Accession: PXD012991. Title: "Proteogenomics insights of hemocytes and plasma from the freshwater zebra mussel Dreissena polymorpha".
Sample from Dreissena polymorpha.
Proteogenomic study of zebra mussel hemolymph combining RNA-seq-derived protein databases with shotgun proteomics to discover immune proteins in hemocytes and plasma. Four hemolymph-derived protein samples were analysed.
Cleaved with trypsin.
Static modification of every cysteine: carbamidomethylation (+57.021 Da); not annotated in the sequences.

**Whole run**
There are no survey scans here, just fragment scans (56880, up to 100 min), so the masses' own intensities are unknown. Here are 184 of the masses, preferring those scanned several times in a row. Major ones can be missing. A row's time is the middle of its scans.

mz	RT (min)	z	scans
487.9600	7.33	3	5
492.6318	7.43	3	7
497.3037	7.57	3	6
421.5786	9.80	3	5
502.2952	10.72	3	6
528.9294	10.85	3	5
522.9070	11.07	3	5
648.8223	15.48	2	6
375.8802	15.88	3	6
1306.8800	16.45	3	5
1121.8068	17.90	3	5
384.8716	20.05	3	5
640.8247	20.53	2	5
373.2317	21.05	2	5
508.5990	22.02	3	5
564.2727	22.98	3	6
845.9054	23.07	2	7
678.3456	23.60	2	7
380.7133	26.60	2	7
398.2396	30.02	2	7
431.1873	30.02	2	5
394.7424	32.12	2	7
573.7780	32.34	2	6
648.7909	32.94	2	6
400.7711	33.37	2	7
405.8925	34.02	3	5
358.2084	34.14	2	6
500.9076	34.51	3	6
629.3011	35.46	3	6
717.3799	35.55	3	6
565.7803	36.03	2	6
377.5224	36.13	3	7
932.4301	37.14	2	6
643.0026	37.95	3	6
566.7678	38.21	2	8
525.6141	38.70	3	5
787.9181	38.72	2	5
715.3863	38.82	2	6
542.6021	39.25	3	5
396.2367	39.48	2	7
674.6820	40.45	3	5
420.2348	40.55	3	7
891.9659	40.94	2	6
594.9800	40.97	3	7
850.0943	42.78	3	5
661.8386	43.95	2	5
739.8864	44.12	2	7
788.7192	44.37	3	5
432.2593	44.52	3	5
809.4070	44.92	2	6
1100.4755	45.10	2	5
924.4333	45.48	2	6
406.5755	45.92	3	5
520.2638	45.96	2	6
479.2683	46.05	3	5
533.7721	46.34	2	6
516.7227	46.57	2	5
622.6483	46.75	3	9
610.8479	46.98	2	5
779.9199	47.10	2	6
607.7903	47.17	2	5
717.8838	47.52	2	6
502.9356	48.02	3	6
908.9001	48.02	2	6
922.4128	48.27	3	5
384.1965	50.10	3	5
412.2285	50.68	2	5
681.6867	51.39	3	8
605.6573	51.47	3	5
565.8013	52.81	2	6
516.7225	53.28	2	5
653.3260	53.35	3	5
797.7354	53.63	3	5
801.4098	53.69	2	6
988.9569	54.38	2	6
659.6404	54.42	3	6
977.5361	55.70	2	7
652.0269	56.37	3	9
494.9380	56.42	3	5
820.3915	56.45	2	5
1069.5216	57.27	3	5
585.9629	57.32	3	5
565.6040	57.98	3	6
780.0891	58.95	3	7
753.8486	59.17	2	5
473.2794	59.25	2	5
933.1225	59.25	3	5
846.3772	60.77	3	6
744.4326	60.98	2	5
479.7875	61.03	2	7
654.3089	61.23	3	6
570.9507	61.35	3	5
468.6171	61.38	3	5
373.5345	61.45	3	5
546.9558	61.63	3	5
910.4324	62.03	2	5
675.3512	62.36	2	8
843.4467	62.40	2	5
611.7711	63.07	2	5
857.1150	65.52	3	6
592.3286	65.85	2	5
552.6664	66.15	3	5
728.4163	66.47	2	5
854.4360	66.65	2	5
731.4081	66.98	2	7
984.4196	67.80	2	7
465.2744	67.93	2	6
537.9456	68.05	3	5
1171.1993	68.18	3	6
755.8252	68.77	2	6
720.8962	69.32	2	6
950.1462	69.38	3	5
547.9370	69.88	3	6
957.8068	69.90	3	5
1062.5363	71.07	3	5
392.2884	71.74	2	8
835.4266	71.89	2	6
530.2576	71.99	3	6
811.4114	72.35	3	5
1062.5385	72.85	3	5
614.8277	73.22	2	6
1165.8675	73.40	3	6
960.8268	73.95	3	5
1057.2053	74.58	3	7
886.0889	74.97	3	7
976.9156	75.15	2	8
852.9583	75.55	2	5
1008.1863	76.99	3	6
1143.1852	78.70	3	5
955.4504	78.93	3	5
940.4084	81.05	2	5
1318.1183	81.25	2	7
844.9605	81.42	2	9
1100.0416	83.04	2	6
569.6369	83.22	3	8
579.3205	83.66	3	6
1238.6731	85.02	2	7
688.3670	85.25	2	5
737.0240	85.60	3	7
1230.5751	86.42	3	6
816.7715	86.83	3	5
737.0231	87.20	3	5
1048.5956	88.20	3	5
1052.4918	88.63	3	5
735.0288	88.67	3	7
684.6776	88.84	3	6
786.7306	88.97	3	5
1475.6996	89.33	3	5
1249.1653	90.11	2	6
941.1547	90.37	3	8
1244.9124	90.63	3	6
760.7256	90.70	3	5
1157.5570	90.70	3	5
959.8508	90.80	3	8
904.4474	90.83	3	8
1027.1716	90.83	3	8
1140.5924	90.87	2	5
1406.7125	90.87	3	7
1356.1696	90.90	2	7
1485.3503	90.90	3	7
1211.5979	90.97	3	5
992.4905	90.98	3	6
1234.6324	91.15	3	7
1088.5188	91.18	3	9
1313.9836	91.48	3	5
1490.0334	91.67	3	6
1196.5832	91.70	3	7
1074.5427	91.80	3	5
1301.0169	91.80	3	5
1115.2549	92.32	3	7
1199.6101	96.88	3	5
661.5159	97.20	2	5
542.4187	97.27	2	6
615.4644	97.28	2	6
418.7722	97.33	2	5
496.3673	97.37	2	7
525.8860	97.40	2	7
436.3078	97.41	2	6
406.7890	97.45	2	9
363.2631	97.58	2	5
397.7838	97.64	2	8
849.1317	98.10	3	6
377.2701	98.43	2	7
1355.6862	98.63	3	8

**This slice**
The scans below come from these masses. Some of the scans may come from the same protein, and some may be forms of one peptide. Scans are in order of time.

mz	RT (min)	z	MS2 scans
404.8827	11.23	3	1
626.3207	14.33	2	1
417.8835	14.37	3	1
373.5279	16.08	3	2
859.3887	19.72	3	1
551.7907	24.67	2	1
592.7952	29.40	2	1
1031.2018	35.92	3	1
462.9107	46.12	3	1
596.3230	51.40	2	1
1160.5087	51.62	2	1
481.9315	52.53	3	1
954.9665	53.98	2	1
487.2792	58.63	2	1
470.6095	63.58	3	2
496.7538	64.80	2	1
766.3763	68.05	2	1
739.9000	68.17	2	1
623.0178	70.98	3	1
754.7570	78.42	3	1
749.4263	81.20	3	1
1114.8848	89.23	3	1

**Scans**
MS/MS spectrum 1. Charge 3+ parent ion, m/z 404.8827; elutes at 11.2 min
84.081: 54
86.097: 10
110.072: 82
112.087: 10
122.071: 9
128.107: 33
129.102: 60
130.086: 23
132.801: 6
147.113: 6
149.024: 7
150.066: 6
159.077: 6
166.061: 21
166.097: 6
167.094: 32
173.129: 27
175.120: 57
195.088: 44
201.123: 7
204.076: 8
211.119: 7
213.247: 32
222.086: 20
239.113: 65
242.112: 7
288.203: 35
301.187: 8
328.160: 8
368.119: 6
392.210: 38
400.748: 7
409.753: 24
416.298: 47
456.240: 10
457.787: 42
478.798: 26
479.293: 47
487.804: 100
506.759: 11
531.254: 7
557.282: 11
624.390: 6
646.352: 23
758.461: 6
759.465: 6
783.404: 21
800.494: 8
Peak identities: 147.113 y1 +K, 416.298 y3 +LR, 646.352 y5 +DD, 783.404 y6 +H, 392.210 y6++, 456.240 y8++ +GA, 506.759 y9++ +T, 557.282 y10++ +T, 201.123 b2 +VT, 129.102 y1-H2O, 130.086 y1-NH3, 173.129 a2, 368.119 int(HDD), 84.081 imm K-NH3, 86.097 imm L/I, 110.072 imm H, 112.087 imm R-NH3
Possible identities:
#1 VTTGAHDDLRK	firm, 99%

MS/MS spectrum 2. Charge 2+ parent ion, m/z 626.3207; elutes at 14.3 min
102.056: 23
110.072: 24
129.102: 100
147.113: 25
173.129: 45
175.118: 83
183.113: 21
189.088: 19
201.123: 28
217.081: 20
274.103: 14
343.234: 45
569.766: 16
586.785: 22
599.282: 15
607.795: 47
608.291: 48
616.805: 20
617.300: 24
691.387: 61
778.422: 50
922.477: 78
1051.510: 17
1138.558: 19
Peak identities: 147.113 y1 +K, 343.234 y3 +PV, 691.387 y6 +PNH, 778.422 y7 +S, 922.477 y9 +GS, 1051.510 y10 +E, 1138.558 y11 +S, 201.123 b2 +LS, 129.102 y1-H2O, 183.113 b2-H2O, 173.129 a2, 189.088 int(SE-CO), 217.081 int(SE), 274.103 int(SEG), 102.056 imm E, 110.072 imm H
Possible identities:
#1 LSEGSSPNHPVK	firm, 99%

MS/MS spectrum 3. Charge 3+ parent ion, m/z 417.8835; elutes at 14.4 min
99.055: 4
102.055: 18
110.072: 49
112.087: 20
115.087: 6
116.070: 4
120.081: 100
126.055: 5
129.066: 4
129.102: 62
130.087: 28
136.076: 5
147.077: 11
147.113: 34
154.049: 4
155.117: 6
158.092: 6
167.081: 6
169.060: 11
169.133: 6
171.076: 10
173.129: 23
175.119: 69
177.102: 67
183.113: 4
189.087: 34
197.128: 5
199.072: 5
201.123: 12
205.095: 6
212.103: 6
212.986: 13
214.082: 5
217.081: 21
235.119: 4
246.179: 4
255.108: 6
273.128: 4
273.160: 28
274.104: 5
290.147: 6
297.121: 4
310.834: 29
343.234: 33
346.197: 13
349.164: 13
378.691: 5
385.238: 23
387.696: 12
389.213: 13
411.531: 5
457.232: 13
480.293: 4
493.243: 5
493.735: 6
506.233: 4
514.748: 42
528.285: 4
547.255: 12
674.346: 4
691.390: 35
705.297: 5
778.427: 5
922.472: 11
Same neutral mass as scan 2, at another charge and at about the same time. Shared peaks include that scan's b2, y1, y3, y6, y7 and y9.
Peak identities: 147.113 y1 +K, 246.179 y2 +V, 343.234 y3 +P, 480.293 y4 +H, 691.390 y6 +PN, 346.197 y6++, 778.427 y7 +S, 922.472 y9 +GS, 201.123 b2 +LS, 129.102 y1-H2O, 130.087 y1-NH3, 183.113 b2-H2O, 173.129 a2, 274.104 int(SEG), 349.164 int(PNH), 102.055 imm E, 110.072 imm H
Possible identities:
#1 LSEGSSPNHPVK	firm, 99%

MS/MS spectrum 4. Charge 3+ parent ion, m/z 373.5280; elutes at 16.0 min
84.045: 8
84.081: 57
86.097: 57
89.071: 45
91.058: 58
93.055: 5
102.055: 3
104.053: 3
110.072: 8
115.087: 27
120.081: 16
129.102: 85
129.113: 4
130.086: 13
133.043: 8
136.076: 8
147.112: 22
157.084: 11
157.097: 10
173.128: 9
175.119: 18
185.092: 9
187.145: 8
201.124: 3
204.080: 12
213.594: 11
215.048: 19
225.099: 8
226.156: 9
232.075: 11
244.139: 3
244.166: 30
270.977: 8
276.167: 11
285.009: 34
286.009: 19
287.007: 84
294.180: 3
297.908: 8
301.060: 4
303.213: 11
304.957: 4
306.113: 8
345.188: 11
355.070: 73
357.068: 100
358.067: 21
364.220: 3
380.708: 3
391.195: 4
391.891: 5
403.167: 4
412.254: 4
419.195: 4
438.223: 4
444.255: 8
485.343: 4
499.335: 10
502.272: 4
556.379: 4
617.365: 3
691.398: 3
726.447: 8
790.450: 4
Peak identities: 147.112 y1 +K, 244.166 y2 +P, 485.343 y4 +LK, 556.379 y5 +A, 790.450 y7 +SM(+15.99), 444.255 y8++ +P, 232.075 b2 +AC, 129.102 y1-H2O, 130.086 y1-NH3, 226.156 y2-H2O, 726.447 y7-CH4SO, 412.254 y8-CH4SO++, 204.080 a2, 84.081 imm K-NH3, 86.097 imm L/I, 104.053 imm M, 133.043 imm C(cam)
Possible identities:
#1 ACPSM(+15.99)ALKPK	firm, 99%

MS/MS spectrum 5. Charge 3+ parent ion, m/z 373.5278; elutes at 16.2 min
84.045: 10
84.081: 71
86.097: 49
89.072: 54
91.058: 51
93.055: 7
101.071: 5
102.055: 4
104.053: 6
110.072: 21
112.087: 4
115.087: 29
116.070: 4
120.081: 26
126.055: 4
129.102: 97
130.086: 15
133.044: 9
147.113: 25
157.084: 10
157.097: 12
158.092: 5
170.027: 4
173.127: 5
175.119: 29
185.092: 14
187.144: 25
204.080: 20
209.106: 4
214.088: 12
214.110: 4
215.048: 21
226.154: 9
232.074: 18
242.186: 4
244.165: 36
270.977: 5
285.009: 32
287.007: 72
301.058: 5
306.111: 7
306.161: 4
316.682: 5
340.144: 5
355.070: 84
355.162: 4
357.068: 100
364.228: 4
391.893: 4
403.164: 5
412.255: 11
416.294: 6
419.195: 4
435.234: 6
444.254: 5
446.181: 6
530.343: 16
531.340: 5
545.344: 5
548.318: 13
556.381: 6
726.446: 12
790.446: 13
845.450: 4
Same precursor as scan 4 and at about the same time. Shared peaks include scan 4's b2, y1, y2, y5, y7 and y8++.
Peak identities: 147.113 y1 +K, 244.165 y2 +P, 556.381 y5 +ALK, 790.446 y7 +SM(+15.99), 444.254 y8++ +P, 232.074 b2 +AC, 129.102 y1-H2O, 130.086 y1-NH3, 226.154 y2-H2O, 726.446 y7-CH4SO, 412.255 y8-CH4SO++, 204.080 a2, 84.081 imm K-NH3, 86.097 imm L/I, 104.053 imm M, 133.044 imm C(cam)
Possible identities:
#1 ACPSM(+15.99)ALKPK	firm, 99%

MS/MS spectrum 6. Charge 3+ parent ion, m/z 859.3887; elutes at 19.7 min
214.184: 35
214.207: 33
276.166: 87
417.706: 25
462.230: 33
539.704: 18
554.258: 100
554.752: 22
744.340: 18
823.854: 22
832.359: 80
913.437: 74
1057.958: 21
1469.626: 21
Peak identities: 276.166 y2 +TR, 462.230 y4 +GE, 417.706 y7++ +RTN(+0.98), 554.258 y10++ +SAD, 832.359 y15++, 913.437 b8, 1057.958 b19++, 823.854 y15-NH3++
Possible identities:
#1 TETNRPVDQPSEDSADRTN(+0.98)GETR	tentative, 60%
#2 anything else	tentative, 40%

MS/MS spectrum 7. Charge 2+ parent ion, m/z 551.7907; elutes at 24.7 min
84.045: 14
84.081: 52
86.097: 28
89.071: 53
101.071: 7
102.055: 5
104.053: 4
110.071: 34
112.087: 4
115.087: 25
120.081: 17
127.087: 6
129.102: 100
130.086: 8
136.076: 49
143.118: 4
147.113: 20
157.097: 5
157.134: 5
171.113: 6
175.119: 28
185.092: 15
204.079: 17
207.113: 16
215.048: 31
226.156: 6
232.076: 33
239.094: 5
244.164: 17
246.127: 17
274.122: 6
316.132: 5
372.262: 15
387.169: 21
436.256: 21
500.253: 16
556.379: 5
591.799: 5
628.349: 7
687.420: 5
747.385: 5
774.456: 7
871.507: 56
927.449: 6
Compared with scan 5, the neutral mass is about 15.99 Da lighter. The peaks in common include that scan's b2, y1, y2 and y5. Shifted by that mass, divided by the ion's charge: scan 5's y7 to 774.456, y8++ to 436.256.
Peak identities: 147.113 y1 +K, 244.164 y2 +P, 372.262 y3 +K, 556.379 y5 +AL, 687.420 y6 +M, 774.456 y7 +S, 871.507 y8 +P, 436.256 y8++, 232.076 b2 +AC, 129.102 y1-H2O, 130.086 y1-NH3, 226.156 y2-H2O, 204.079 a2, 316.132 int(PSM), 387.169 int(PSMA), 500.253 int(PSMAL), 628.349 int(PSMALK), 84.081 imm K-NH3, 86.097 imm L/I, 104.053 imm M
Possible identities:
#1 ACPSMALKPK	firm, 99%

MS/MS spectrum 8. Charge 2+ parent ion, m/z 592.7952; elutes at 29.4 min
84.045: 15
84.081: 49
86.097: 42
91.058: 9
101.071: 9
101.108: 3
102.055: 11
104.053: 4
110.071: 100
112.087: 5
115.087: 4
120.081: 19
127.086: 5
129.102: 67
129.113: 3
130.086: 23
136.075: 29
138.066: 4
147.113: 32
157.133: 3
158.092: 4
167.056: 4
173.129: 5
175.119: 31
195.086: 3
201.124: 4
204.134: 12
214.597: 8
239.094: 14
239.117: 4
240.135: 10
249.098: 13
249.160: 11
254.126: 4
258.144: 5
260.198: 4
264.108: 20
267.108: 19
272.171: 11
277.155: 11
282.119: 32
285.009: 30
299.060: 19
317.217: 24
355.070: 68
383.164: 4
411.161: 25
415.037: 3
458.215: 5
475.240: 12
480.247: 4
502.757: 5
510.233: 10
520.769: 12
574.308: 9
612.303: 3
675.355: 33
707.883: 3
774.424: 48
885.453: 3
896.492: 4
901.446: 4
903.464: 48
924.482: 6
Peak identities: 175.119 y1 +R, 475.240 y3 +WN, 574.308 y4 +V, 675.355 y5 +T, 774.424 y6 +V, 903.464 y7 +E, 520.769 y8++ +H, 282.119 b3 +SGH, 411.161 b4 +E, 510.233 b5 +V, 158.092 y1-NH3, 458.215 y3-NH3, 885.453 y7-H2O, 264.108 b3-H2O, 254.126 a3, 383.164 a4, 84.045 imm E-H2O, 102.055 imm E, 110.071 imm H, 112.087 imm R-NH3, 129.113 imm R
Possible identities:
#1 SGHEVTVWNR	firm, 99%

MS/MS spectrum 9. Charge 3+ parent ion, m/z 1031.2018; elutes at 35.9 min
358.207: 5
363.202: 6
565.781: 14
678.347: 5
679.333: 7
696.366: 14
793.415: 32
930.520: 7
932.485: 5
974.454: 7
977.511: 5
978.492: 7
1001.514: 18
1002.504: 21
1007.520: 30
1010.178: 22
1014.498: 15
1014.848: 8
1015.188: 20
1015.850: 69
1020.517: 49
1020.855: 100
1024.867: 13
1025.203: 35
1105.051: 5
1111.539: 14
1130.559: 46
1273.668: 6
Peak identities: no ion series assigned
Possible identities: unidentified

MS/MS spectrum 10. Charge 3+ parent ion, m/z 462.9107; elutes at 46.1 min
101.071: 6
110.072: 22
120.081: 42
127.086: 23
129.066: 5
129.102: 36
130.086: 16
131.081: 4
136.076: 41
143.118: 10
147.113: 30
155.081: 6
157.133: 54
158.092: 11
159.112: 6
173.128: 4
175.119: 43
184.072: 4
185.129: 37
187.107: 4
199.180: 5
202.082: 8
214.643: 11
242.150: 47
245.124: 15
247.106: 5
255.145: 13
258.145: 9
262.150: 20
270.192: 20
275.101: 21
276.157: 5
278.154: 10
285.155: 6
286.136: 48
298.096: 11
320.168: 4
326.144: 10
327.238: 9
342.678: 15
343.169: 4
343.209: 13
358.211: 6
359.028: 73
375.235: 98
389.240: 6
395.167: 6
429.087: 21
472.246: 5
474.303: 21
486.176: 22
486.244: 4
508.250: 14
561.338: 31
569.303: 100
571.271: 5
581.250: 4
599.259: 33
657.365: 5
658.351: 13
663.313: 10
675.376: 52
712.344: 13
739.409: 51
Peak identities: 175.119 y1 +R, 262.150 y2 +S, 375.235 y3 +L, 474.303 y4 +V, 561.338 y5 +S, 675.376 y6 +N, 326.144 b3 +TSH, 486.176 b4 +C, 599.259 b5 +L, 712.344 b6 +I, 158.092 y1-NH3, 245.124 y2-NH3, 358.211 y3-NH3, 657.365 y6-H2O, 658.351 y6-NH3, 581.250 b5-H2O, 110.072 imm H
Possible identities:
#1 TSHCLINSVLSR	firm, 99%

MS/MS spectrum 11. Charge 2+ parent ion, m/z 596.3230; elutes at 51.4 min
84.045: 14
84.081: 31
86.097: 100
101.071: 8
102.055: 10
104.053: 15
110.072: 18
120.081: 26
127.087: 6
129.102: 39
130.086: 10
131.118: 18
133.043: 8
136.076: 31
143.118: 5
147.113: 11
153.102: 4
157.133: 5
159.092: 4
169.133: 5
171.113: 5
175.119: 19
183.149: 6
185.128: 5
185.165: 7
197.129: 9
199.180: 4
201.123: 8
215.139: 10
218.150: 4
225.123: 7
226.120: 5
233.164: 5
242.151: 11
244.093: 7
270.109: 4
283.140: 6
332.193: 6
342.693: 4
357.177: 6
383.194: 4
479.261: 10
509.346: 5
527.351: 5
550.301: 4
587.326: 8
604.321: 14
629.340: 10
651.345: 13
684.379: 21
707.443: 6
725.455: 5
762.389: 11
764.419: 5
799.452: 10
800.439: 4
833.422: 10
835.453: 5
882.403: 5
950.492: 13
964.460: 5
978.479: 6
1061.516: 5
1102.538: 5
Peak identities: 147.113 y1 +K, 218.150 y2 +A, 332.193 y3 +N, 479.261 y4 +F, 550.301 y5 +A, 651.345 y6 +T, 950.492 y9 +DAI, 242.151 b2 +LQ, 357.177 b3 +D, 129.102 y1-H2O, 130.086 y1-NH3, 201.123 y2-NH3, 1061.516 y10-NH3, 225.123 b2-NH3, 84.045 imm Q-NH3, 84.081 imm K-NH3, 86.097 imm L/I, 101.071 imm Q, 120.081 imm F
Possible identities:
#1 LQDAITAFNAK	firm, 99%

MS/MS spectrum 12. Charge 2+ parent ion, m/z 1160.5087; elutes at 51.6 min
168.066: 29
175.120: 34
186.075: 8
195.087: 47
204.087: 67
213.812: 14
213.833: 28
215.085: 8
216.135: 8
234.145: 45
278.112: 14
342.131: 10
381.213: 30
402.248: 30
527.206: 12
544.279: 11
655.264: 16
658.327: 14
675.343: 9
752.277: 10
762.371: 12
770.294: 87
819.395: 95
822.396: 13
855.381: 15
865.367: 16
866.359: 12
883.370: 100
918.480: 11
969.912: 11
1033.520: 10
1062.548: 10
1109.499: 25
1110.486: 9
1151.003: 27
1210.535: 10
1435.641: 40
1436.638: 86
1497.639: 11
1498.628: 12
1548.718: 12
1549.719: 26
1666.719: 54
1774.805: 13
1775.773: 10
Peak identities: no ion series assigned
Possible identities: unknown

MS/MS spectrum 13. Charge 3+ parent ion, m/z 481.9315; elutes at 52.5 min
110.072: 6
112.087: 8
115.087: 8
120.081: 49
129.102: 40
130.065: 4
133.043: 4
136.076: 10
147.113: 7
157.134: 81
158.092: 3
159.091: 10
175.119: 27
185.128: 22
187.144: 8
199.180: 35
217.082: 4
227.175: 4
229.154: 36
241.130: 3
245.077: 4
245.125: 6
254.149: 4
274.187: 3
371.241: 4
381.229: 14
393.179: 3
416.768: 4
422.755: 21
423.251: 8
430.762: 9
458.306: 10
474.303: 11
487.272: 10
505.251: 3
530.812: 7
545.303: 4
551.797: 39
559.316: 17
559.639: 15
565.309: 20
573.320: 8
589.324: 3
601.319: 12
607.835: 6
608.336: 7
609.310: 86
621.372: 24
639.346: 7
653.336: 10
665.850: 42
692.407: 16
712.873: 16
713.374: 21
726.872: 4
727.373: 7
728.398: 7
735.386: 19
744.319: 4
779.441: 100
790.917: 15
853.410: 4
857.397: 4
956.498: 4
Peak identities: 175.119 y1 +R, 474.303 y4 +IVS, 589.324 y5 +D, 422.755 y7++ +VR, 487.272 y8++ +E, 551.797 y9++ +E, 609.310 y10++ +D, 665.850 y11++ +I, 227.175 b2 +II, 158.092 y1-NH3, 245.125 y2-NH3, 728.398 y6-NH3, 199.180 a2, 112.087 imm R-NH3
Possible identities:
#1 IIDEEVRDIVSR	firm, 99%
Likely interfering peptide: AISAYALVR (2+), giving 185.128 b2, 274.187 y2, 458.306 y4, 621.372 y5, 692.407 y6, 779.441 y7

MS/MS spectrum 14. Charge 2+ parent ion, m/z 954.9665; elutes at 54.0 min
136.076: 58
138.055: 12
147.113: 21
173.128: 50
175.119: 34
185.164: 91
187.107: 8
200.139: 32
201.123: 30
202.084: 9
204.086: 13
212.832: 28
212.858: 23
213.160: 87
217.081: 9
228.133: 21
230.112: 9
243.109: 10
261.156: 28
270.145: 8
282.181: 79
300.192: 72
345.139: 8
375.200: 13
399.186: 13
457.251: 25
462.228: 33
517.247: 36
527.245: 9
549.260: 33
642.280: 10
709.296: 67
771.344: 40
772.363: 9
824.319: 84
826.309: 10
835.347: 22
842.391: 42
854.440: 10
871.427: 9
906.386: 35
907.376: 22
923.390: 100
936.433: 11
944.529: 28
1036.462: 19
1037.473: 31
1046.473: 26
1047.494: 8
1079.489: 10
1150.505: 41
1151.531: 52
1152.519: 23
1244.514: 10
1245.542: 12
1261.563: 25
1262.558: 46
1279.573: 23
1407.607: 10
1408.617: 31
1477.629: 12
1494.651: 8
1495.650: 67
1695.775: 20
Peak identities: no ion series assigned
Possible identities: none found

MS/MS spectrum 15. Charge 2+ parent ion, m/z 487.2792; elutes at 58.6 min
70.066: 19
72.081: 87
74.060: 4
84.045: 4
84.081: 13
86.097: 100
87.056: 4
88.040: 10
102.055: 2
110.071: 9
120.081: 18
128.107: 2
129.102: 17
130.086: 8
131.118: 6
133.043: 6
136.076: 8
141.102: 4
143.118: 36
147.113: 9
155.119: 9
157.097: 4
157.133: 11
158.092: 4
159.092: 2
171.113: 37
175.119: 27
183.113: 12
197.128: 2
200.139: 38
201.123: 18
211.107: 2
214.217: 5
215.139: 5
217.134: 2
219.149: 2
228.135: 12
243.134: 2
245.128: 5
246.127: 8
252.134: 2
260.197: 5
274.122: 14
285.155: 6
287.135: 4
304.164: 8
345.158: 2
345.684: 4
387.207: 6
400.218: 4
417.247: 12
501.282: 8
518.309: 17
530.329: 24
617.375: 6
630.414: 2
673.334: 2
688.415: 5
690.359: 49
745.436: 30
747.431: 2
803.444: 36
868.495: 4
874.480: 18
Peak identities: 175.119 y1 +R, 304.164 y2 +E, 417.247 y3 +L, 530.329 y4 +L, 690.359 y5 +C, 345.684 y5++, 803.444 y6 +L, 874.480 y7 +A, 171.113 b2 +VA, 158.092 y1-NH3, 287.135 y2-NH3, 400.218 y3-NH3, 673.334 y5-NH3, 143.118 a2, 215.139 int(LE-CO), 243.134 int(LE), 246.127 int(LC-CO), 274.122 int(LC), 345.158 int(ALC), 387.207 int(LCL), 72.081 imm V, 84.045 imm E-H2O, 86.097 imm L/I, 102.055 imm E, 133.043 imm C(cam)
Possible identities:
#1 VALCLLER	firm, 99%

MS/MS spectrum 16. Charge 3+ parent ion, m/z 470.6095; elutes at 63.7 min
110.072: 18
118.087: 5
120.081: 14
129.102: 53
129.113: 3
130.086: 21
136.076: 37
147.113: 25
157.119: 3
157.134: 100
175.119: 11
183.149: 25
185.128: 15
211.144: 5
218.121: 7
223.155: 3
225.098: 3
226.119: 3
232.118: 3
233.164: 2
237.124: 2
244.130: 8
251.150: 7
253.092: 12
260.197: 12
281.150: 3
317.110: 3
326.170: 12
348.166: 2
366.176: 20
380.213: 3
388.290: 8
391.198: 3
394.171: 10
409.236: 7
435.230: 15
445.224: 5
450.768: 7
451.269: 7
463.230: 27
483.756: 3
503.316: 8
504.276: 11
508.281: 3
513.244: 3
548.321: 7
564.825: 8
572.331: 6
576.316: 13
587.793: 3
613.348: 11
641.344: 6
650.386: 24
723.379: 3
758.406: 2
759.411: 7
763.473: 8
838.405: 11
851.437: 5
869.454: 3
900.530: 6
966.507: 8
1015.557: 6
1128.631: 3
Peak identities: 147.113 y1 +K, 260.197 y2 +I, 388.290 y3 +K, 503.316 y4 +D, 650.386 y5 +F, 763.473 y6 +I, 900.530 y7 +H, 450.768 y7++, 1015.557 y8 +D, 508.281 y8++, 1128.631 y9 +L, 564.825 y9++, 613.348 y10++ +P, 409.236 y10+++, 185.128 b2 +AI, 129.102 y1-H2O, 130.086 y1-NH3, 157.134 a2, 183.149 int(IP-CO), 211.144 int(IP), 223.155 int(HI-CO), 225.098 int(DH-CO), 244.130 int(DK), 251.150 int(HI), 253.092 int(DH), 326.170 int(PLD), 366.176 int(LDH), 391.198 int(FDK), 463.230 int(PLDH), 513.244 int(DHIF), 576.316 int(PLDHI), 723.379 int(PLDHIF), 110.072 imm H, 120.081 imm F, 451.269 y7++ isotope
Possible identities:
#1 AIPLDHIFDKIK	firm, 99%

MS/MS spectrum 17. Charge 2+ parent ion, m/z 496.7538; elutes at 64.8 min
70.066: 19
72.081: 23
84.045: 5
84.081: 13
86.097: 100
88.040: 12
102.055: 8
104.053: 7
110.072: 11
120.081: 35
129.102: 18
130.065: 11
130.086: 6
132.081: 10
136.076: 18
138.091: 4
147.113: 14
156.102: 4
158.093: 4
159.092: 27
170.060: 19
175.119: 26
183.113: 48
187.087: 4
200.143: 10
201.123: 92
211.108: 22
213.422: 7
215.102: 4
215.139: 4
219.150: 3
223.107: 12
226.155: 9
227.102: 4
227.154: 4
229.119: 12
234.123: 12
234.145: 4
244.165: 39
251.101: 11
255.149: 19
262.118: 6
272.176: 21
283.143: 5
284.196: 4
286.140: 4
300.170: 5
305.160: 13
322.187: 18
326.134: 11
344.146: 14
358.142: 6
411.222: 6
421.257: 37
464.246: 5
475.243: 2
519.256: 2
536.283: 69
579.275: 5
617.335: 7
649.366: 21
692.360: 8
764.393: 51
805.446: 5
Peak identities: 175.119 y1 +R, 322.187 y2 +F, 421.257 y3 +V, 536.283 y4 +D, 649.366 y5 +I, 764.393 y6 +D, 229.119 b2 +EV, 344.146 b3 +D, 158.093 y1-NH3, 305.160 y2-NH3, 519.256 y4-NH3, 211.108 b2-H2O, 326.134 b3-H2O, 102.055 a1, 201.123 a2, 215.102 int(VD), 72.081 imm V, 84.045 imm E-H2O, 86.097 imm L/I, 88.040 imm D, 120.081 imm F
Possible identities:
#1 EVDIDVFR	firm, 99%

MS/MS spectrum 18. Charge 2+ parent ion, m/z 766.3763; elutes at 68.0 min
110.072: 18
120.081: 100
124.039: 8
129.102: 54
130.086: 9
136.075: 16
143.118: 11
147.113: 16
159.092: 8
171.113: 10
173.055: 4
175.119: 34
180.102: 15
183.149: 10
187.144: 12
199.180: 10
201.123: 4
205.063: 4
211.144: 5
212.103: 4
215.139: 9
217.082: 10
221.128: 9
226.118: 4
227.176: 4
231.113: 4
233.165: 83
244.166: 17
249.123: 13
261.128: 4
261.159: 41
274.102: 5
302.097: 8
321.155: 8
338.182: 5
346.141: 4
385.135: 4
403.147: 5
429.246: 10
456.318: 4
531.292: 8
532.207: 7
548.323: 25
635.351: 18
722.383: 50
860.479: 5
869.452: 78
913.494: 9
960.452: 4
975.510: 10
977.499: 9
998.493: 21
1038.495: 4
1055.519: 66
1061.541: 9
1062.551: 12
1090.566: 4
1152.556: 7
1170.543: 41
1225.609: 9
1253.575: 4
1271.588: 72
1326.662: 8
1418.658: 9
Peak identities: 175.119 y1 +R, 338.182 y2 +Y, 548.323 y4 +PI, 635.351 y5 +S, 722.383 y6 +S, 869.452 y7 +F, 998.493 y8 +E, 1055.519 y9 +G, 1170.543 y10 +D, 1271.588 y11 +T, 1418.658 y12 +F, 261.159 b2 +IF, 321.155 y2-NH3, 531.292 y4-NH3, 1038.495 y9-NH3, 1253.575 y11-H2O, 233.165 a2, 173.055 int(DG), 183.149 int(PI-CO), 211.144 int(PI), 217.082 int(TD), 221.128 int(FT-CO), 231.113 int(FT-H2O), 249.123 int(FT), 274.102 int(TDG), 302.097 int(DGE), 403.147 int(TDGE), 120.081 imm F, 136.075 imm Y
Possible identities:
#1 IFTDGEFSSPIYR	firm, 99%

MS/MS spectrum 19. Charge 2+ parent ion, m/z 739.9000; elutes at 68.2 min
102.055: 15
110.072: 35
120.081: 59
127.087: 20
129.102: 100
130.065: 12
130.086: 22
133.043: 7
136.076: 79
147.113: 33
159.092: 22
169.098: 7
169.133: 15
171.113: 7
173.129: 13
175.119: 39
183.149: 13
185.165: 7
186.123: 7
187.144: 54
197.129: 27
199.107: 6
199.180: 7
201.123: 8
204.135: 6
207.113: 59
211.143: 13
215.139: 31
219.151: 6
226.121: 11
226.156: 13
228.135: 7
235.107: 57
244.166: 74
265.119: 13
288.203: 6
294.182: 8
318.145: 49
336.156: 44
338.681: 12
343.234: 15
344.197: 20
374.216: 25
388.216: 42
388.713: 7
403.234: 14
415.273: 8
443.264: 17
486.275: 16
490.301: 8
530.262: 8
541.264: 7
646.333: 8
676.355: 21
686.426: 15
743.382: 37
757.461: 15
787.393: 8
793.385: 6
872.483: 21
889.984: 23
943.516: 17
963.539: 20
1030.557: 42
Peak identities: 147.113 y1 +K, 244.166 y2 +P, 343.234 y3 +V, 490.301 y4 +F, 686.426 y6 +PV, 757.461 y7 +A, 872.483 y8 +D, 943.516 y9 +A, 1030.557 y10 +S, 235.107 b2 +AY, 336.156 b3 +T, 129.102 y1-H2O, 130.086 y1-NH3, 226.156 y2-H2O, 318.145 b3-H2O, 207.113 a2, 169.098 int(AP), 169.133 int(PV-CO), 173.129 int(LS-CO), 187.144 int(TL-CO), 197.129 int(PV), 201.123 int(LS), 215.139 int(TL), 265.119 int(YT), 344.197 int(PVF), 443.264 int(PVFV), 120.081 imm F, 136.076 imm Y
Possible identities:
#1 AYTLSADAPVFVPK	firm, 99%

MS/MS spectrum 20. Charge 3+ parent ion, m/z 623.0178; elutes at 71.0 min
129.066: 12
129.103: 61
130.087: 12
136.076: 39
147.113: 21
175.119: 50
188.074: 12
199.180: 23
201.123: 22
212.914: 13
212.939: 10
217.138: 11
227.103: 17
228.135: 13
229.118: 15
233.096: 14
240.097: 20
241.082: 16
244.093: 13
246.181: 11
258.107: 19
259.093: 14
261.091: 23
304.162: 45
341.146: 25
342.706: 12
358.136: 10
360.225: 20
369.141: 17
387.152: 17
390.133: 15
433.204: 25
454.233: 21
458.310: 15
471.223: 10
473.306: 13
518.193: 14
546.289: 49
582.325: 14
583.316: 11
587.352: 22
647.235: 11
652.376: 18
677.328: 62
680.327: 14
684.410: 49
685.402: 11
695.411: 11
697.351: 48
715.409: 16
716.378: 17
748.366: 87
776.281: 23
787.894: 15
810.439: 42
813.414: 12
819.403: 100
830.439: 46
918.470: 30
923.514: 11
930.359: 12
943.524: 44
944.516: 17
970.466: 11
Peak identities: 147.113 y1 +K, 246.181 y2 +V, 360.225 y3 +N, 473.306 y4 +L, 587.352 y5 +N, 715.409 y6 +Q, 830.439 y7 +D, 943.524 y8 +L, 229.118 b2 +DL, 583.316 b5 +KPE, 697.351 b6 +N, 810.439 b7 +L, 923.514 b8 +L, 129.103 y1-H2O, 130.087 y1-NH3, 813.414 y7-NH3, 680.327 b6-NH3, 201.123 a2, 341.146 int(PEN), 358.136 int(DQN), 454.233 int(PENL), 471.223 int(LDQN)
Possible identities:
#1 DLKPENLLLDQNLNVK as its M+1 isotope	firm, 99%

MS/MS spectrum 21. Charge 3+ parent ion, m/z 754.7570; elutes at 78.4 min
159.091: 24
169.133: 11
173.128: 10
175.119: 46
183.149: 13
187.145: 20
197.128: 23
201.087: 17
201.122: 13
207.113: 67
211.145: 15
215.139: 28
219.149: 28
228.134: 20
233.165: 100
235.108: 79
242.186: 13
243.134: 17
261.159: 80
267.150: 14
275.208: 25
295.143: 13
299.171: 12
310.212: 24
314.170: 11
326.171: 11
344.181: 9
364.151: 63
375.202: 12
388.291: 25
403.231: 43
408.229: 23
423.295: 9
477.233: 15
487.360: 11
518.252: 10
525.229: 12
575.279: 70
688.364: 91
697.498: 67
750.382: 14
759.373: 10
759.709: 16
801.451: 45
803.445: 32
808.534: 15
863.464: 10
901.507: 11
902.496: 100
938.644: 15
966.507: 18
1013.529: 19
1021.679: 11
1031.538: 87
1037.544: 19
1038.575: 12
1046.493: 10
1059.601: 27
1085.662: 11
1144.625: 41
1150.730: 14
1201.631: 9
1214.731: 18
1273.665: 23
Peak identities: 275.208 y2 +KK, 388.291 y3 +I, 487.360 y4 +V, 697.498 y6 +PL, 938.644 y8 +LQ, 261.159 b2 +IF, 408.229 b3 +F, 808.534 y7-NH3, 1021.679 y9-CH4SO, 233.165 a2, 299.171 int(VQA), 310.212 int(PLV), 375.202 int(FVQ), 423.295 int(PLVI)
Possible identities:
#1 IFFVQADNLEM(+15.99)LQPLVIKK	firm, 99%

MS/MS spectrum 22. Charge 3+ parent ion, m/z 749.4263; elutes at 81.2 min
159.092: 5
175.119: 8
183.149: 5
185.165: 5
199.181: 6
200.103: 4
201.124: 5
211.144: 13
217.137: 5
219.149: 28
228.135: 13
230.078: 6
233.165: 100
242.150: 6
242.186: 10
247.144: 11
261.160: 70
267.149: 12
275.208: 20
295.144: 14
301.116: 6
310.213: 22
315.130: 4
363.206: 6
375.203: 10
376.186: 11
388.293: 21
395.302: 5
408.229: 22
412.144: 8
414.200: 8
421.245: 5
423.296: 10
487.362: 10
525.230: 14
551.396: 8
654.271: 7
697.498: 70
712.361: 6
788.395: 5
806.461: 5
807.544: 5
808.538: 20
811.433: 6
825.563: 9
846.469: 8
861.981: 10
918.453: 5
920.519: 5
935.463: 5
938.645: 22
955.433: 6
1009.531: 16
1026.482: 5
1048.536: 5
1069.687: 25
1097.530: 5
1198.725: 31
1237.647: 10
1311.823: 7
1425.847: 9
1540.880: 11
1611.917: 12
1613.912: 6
Relative to scan 21, this peptide measures about 15.99 Da lighter. Recurring here: scan 21's b2, b3, y2, y3, y4, y6 and y8.
Peak identities: 275.208 y2 +KK, 388.293 y3 +I, 487.362 y4 +V, 697.498 y6 +PL, 825.563 y7 +Q, 938.645 y8 +L, 1069.687 y9 +M, 1198.725 y10 +E, 1425.847 y12 +NL, 1540.880 y13 +D, 1611.917 y14 +A, 806.461 y14++, 261.160 b2 +IF, 408.229 b3 +F, 935.463 b8, 808.538 y7-NH3, 861.981 y15-NH3++, 233.165 a2, 183.149 int(PL-CO), 200.103 int(QA), 211.144 int(PL), 219.149 int(FV-CO), 228.135 int(VQ), 230.078 int(DN), 242.150 int(LQ), 242.186 int(IK), 247.144 int(FV), 267.149 int(FF-CO), 295.144 int(FF), 301.116 int(ADN), 310.213 int(PLV), 315.130 int(QAD), 375.203 int(FVQ), 414.200 int(VQAD), 423.296 int(PLVI), 551.396 int(PLVIK)
Possible identities:
#1 IFFVQADNLEMLQPLVIKK	firm, 99%

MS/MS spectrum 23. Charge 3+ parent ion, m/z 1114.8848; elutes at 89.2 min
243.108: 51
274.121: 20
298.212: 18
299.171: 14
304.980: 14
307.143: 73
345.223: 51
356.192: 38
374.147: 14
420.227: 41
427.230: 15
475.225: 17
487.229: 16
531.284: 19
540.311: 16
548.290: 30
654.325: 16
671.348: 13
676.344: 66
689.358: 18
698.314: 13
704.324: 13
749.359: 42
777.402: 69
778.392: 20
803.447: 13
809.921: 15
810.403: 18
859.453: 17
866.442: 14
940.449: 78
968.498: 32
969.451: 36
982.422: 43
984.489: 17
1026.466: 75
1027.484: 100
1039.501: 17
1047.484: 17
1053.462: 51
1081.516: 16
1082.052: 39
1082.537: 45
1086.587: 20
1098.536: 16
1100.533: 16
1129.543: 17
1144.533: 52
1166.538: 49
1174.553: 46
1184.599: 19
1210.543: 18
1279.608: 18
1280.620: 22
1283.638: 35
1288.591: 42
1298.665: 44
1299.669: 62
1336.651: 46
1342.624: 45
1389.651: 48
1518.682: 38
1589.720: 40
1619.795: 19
Peak identities: 307.143 y2 +CK, 420.227 y3 +I, 548.290 y4 +Q, 676.344 y6 +GA, 940.449 y8 +YT, 1027.484 y9 +S, 1174.553 y10 +F, 1288.591 y11 +N, 1389.651 y12 +T, 1518.682 y13 +E, 1589.720 y14 +A, 298.212 b3 +AIL, 540.311 b5 +NQ, 671.348 b6 +M, 1026.466 y18-NH3++, 654.325 b6-NH3, 299.171 int(NLA), 356.192 int(LNQ), 374.147 int(NQM), 487.229 int(LNQM)
Possible identities:
#1 AILNQMIDILFDHNLAETNFSYTGAQICK as its M+2 isotope	fair, 80%
#2 AILNQMIDILFDHN(+0.98)LAETNFSYTGAQICK as its M+1 isotope	speculative, 20%
Either deamidation, or the instrument picked a heavier isotope.

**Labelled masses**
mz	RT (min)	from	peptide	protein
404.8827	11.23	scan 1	VTTGAHDDLRK	AAA+ ATPase domain-containing protein (A0A9D4DVQ0)
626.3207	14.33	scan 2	LSEGSSPNHPVK	6-phosphogluconate dehydrogenase NADP-binding domain-containing protein (A0A9D4KED9)
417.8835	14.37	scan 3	LSEGSSPNHPVK	6-phosphogluconate dehydrogenase NADP-binding domain-containing protein (A0A9D4KED9)
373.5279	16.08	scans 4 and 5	ACPSM(+15.99)ALKPK	Peptidase C14 caspase domain-containing protein (A0A9D4EMG6)
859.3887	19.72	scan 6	TETNRPVDQPSEDSADRTN(+0.98)GETR (uncertain)	Peptidase C14 caspase domain-containing protein (A0A9D4EMG6), if the peptide is right
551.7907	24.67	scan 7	ACPSMALKPK	Peptidase C14 caspase domain-containing protein (A0A9D4EMG6)
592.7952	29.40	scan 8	SGHEVTVWNR	6-phosphogluconate dehydrogenase NADP-binding domain-containing protein (A0A9D4KED9)
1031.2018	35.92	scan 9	no label	-
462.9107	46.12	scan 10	TSHCLINSVLSR	MIF4G domain-containing protein (A0A9D4L1U4)
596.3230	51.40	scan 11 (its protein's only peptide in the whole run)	LQDAITAFNAK	DUF885 domain-containing protein (A0A9D4G8J4) (rests on one peptide)
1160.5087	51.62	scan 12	no label	-
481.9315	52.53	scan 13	IIDEEVRDIVSR	AAA+ ATPase domain-containing protein (A0A9D4DVQ0)
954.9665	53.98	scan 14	no label	-
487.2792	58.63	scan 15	VALCLLER	AAA+ ATPase domain-containing protein (A0A9D4DVQ0)
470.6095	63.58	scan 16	AIPLDHIFDKIK	Peptidase C14 caspase domain-containing protein (A0A9D4EMG6)
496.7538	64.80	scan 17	EVDIDVFR	Peptidase C14 caspase domain-containing protein (A0A9D4EMG6)
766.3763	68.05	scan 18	IFTDGEFSSPIYR	Peptidase C14 caspase domain-containing protein (A0A9D4EMG6)
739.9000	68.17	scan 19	AYTLSADAPVFVPK	MIF4G domain-containing protein (A0A9D4L1U4)
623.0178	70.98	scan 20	DLKPENLLLDQNLNVK as its M+1 isotope	non-specific serine/threonine protein kinase (A0A9D4LZ37)
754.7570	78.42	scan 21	IFFVQADNLEM(+15.99)LQPLVIKK	Peptidase C14 caspase domain-containing protein (A0A9D4EMG6)
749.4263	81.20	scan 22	IFFVQADNLEMLQPLVIKK	Peptidase C14 caspase domain-containing protein (A0A9D4EMG6)
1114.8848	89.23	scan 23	AILNQMIDILFDHNLAETNFSYTGAQICK as its M+2 isotope (uncertain)	MIF4G domain-containing protein (A0A9D4L1U4)

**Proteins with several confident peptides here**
- Scans 1, 13 and 15: 3 peptides of AAA+ ATPase domain-containing protein (DPMN_169694, A0A9D4DVQ0). These scans cover residues 638-648, 692-703 and 722-729 of its 799 residues.
- Scans 2, 3 and 8: 2 peptides of 6-phosphogluconate dehydrogenase NADP-binding domain-containing protein (DPMN_111178, A0A9D4KED9). These scans cover residues 21-32 and 60-69 of its 75 residues.
- Scans 4, 5, 7, 16, 17, 18, 21 and 22: 5 peptides of Peptidase C14 caspase domain-containing protein (DPMN_159007, A0A9D4EMG6). These scans cover residues 10-22, 62-69 and 154-194 of its 321 residues. Scan 6 may belong here too.
- Scans 10, 19 and 23: 3 peptides of MIF4G domain-containing protein (DPMN_091573, A0A9D4L1U4). These scans cover residues 29-42, 128-156 and 290-301 of its 310 residues.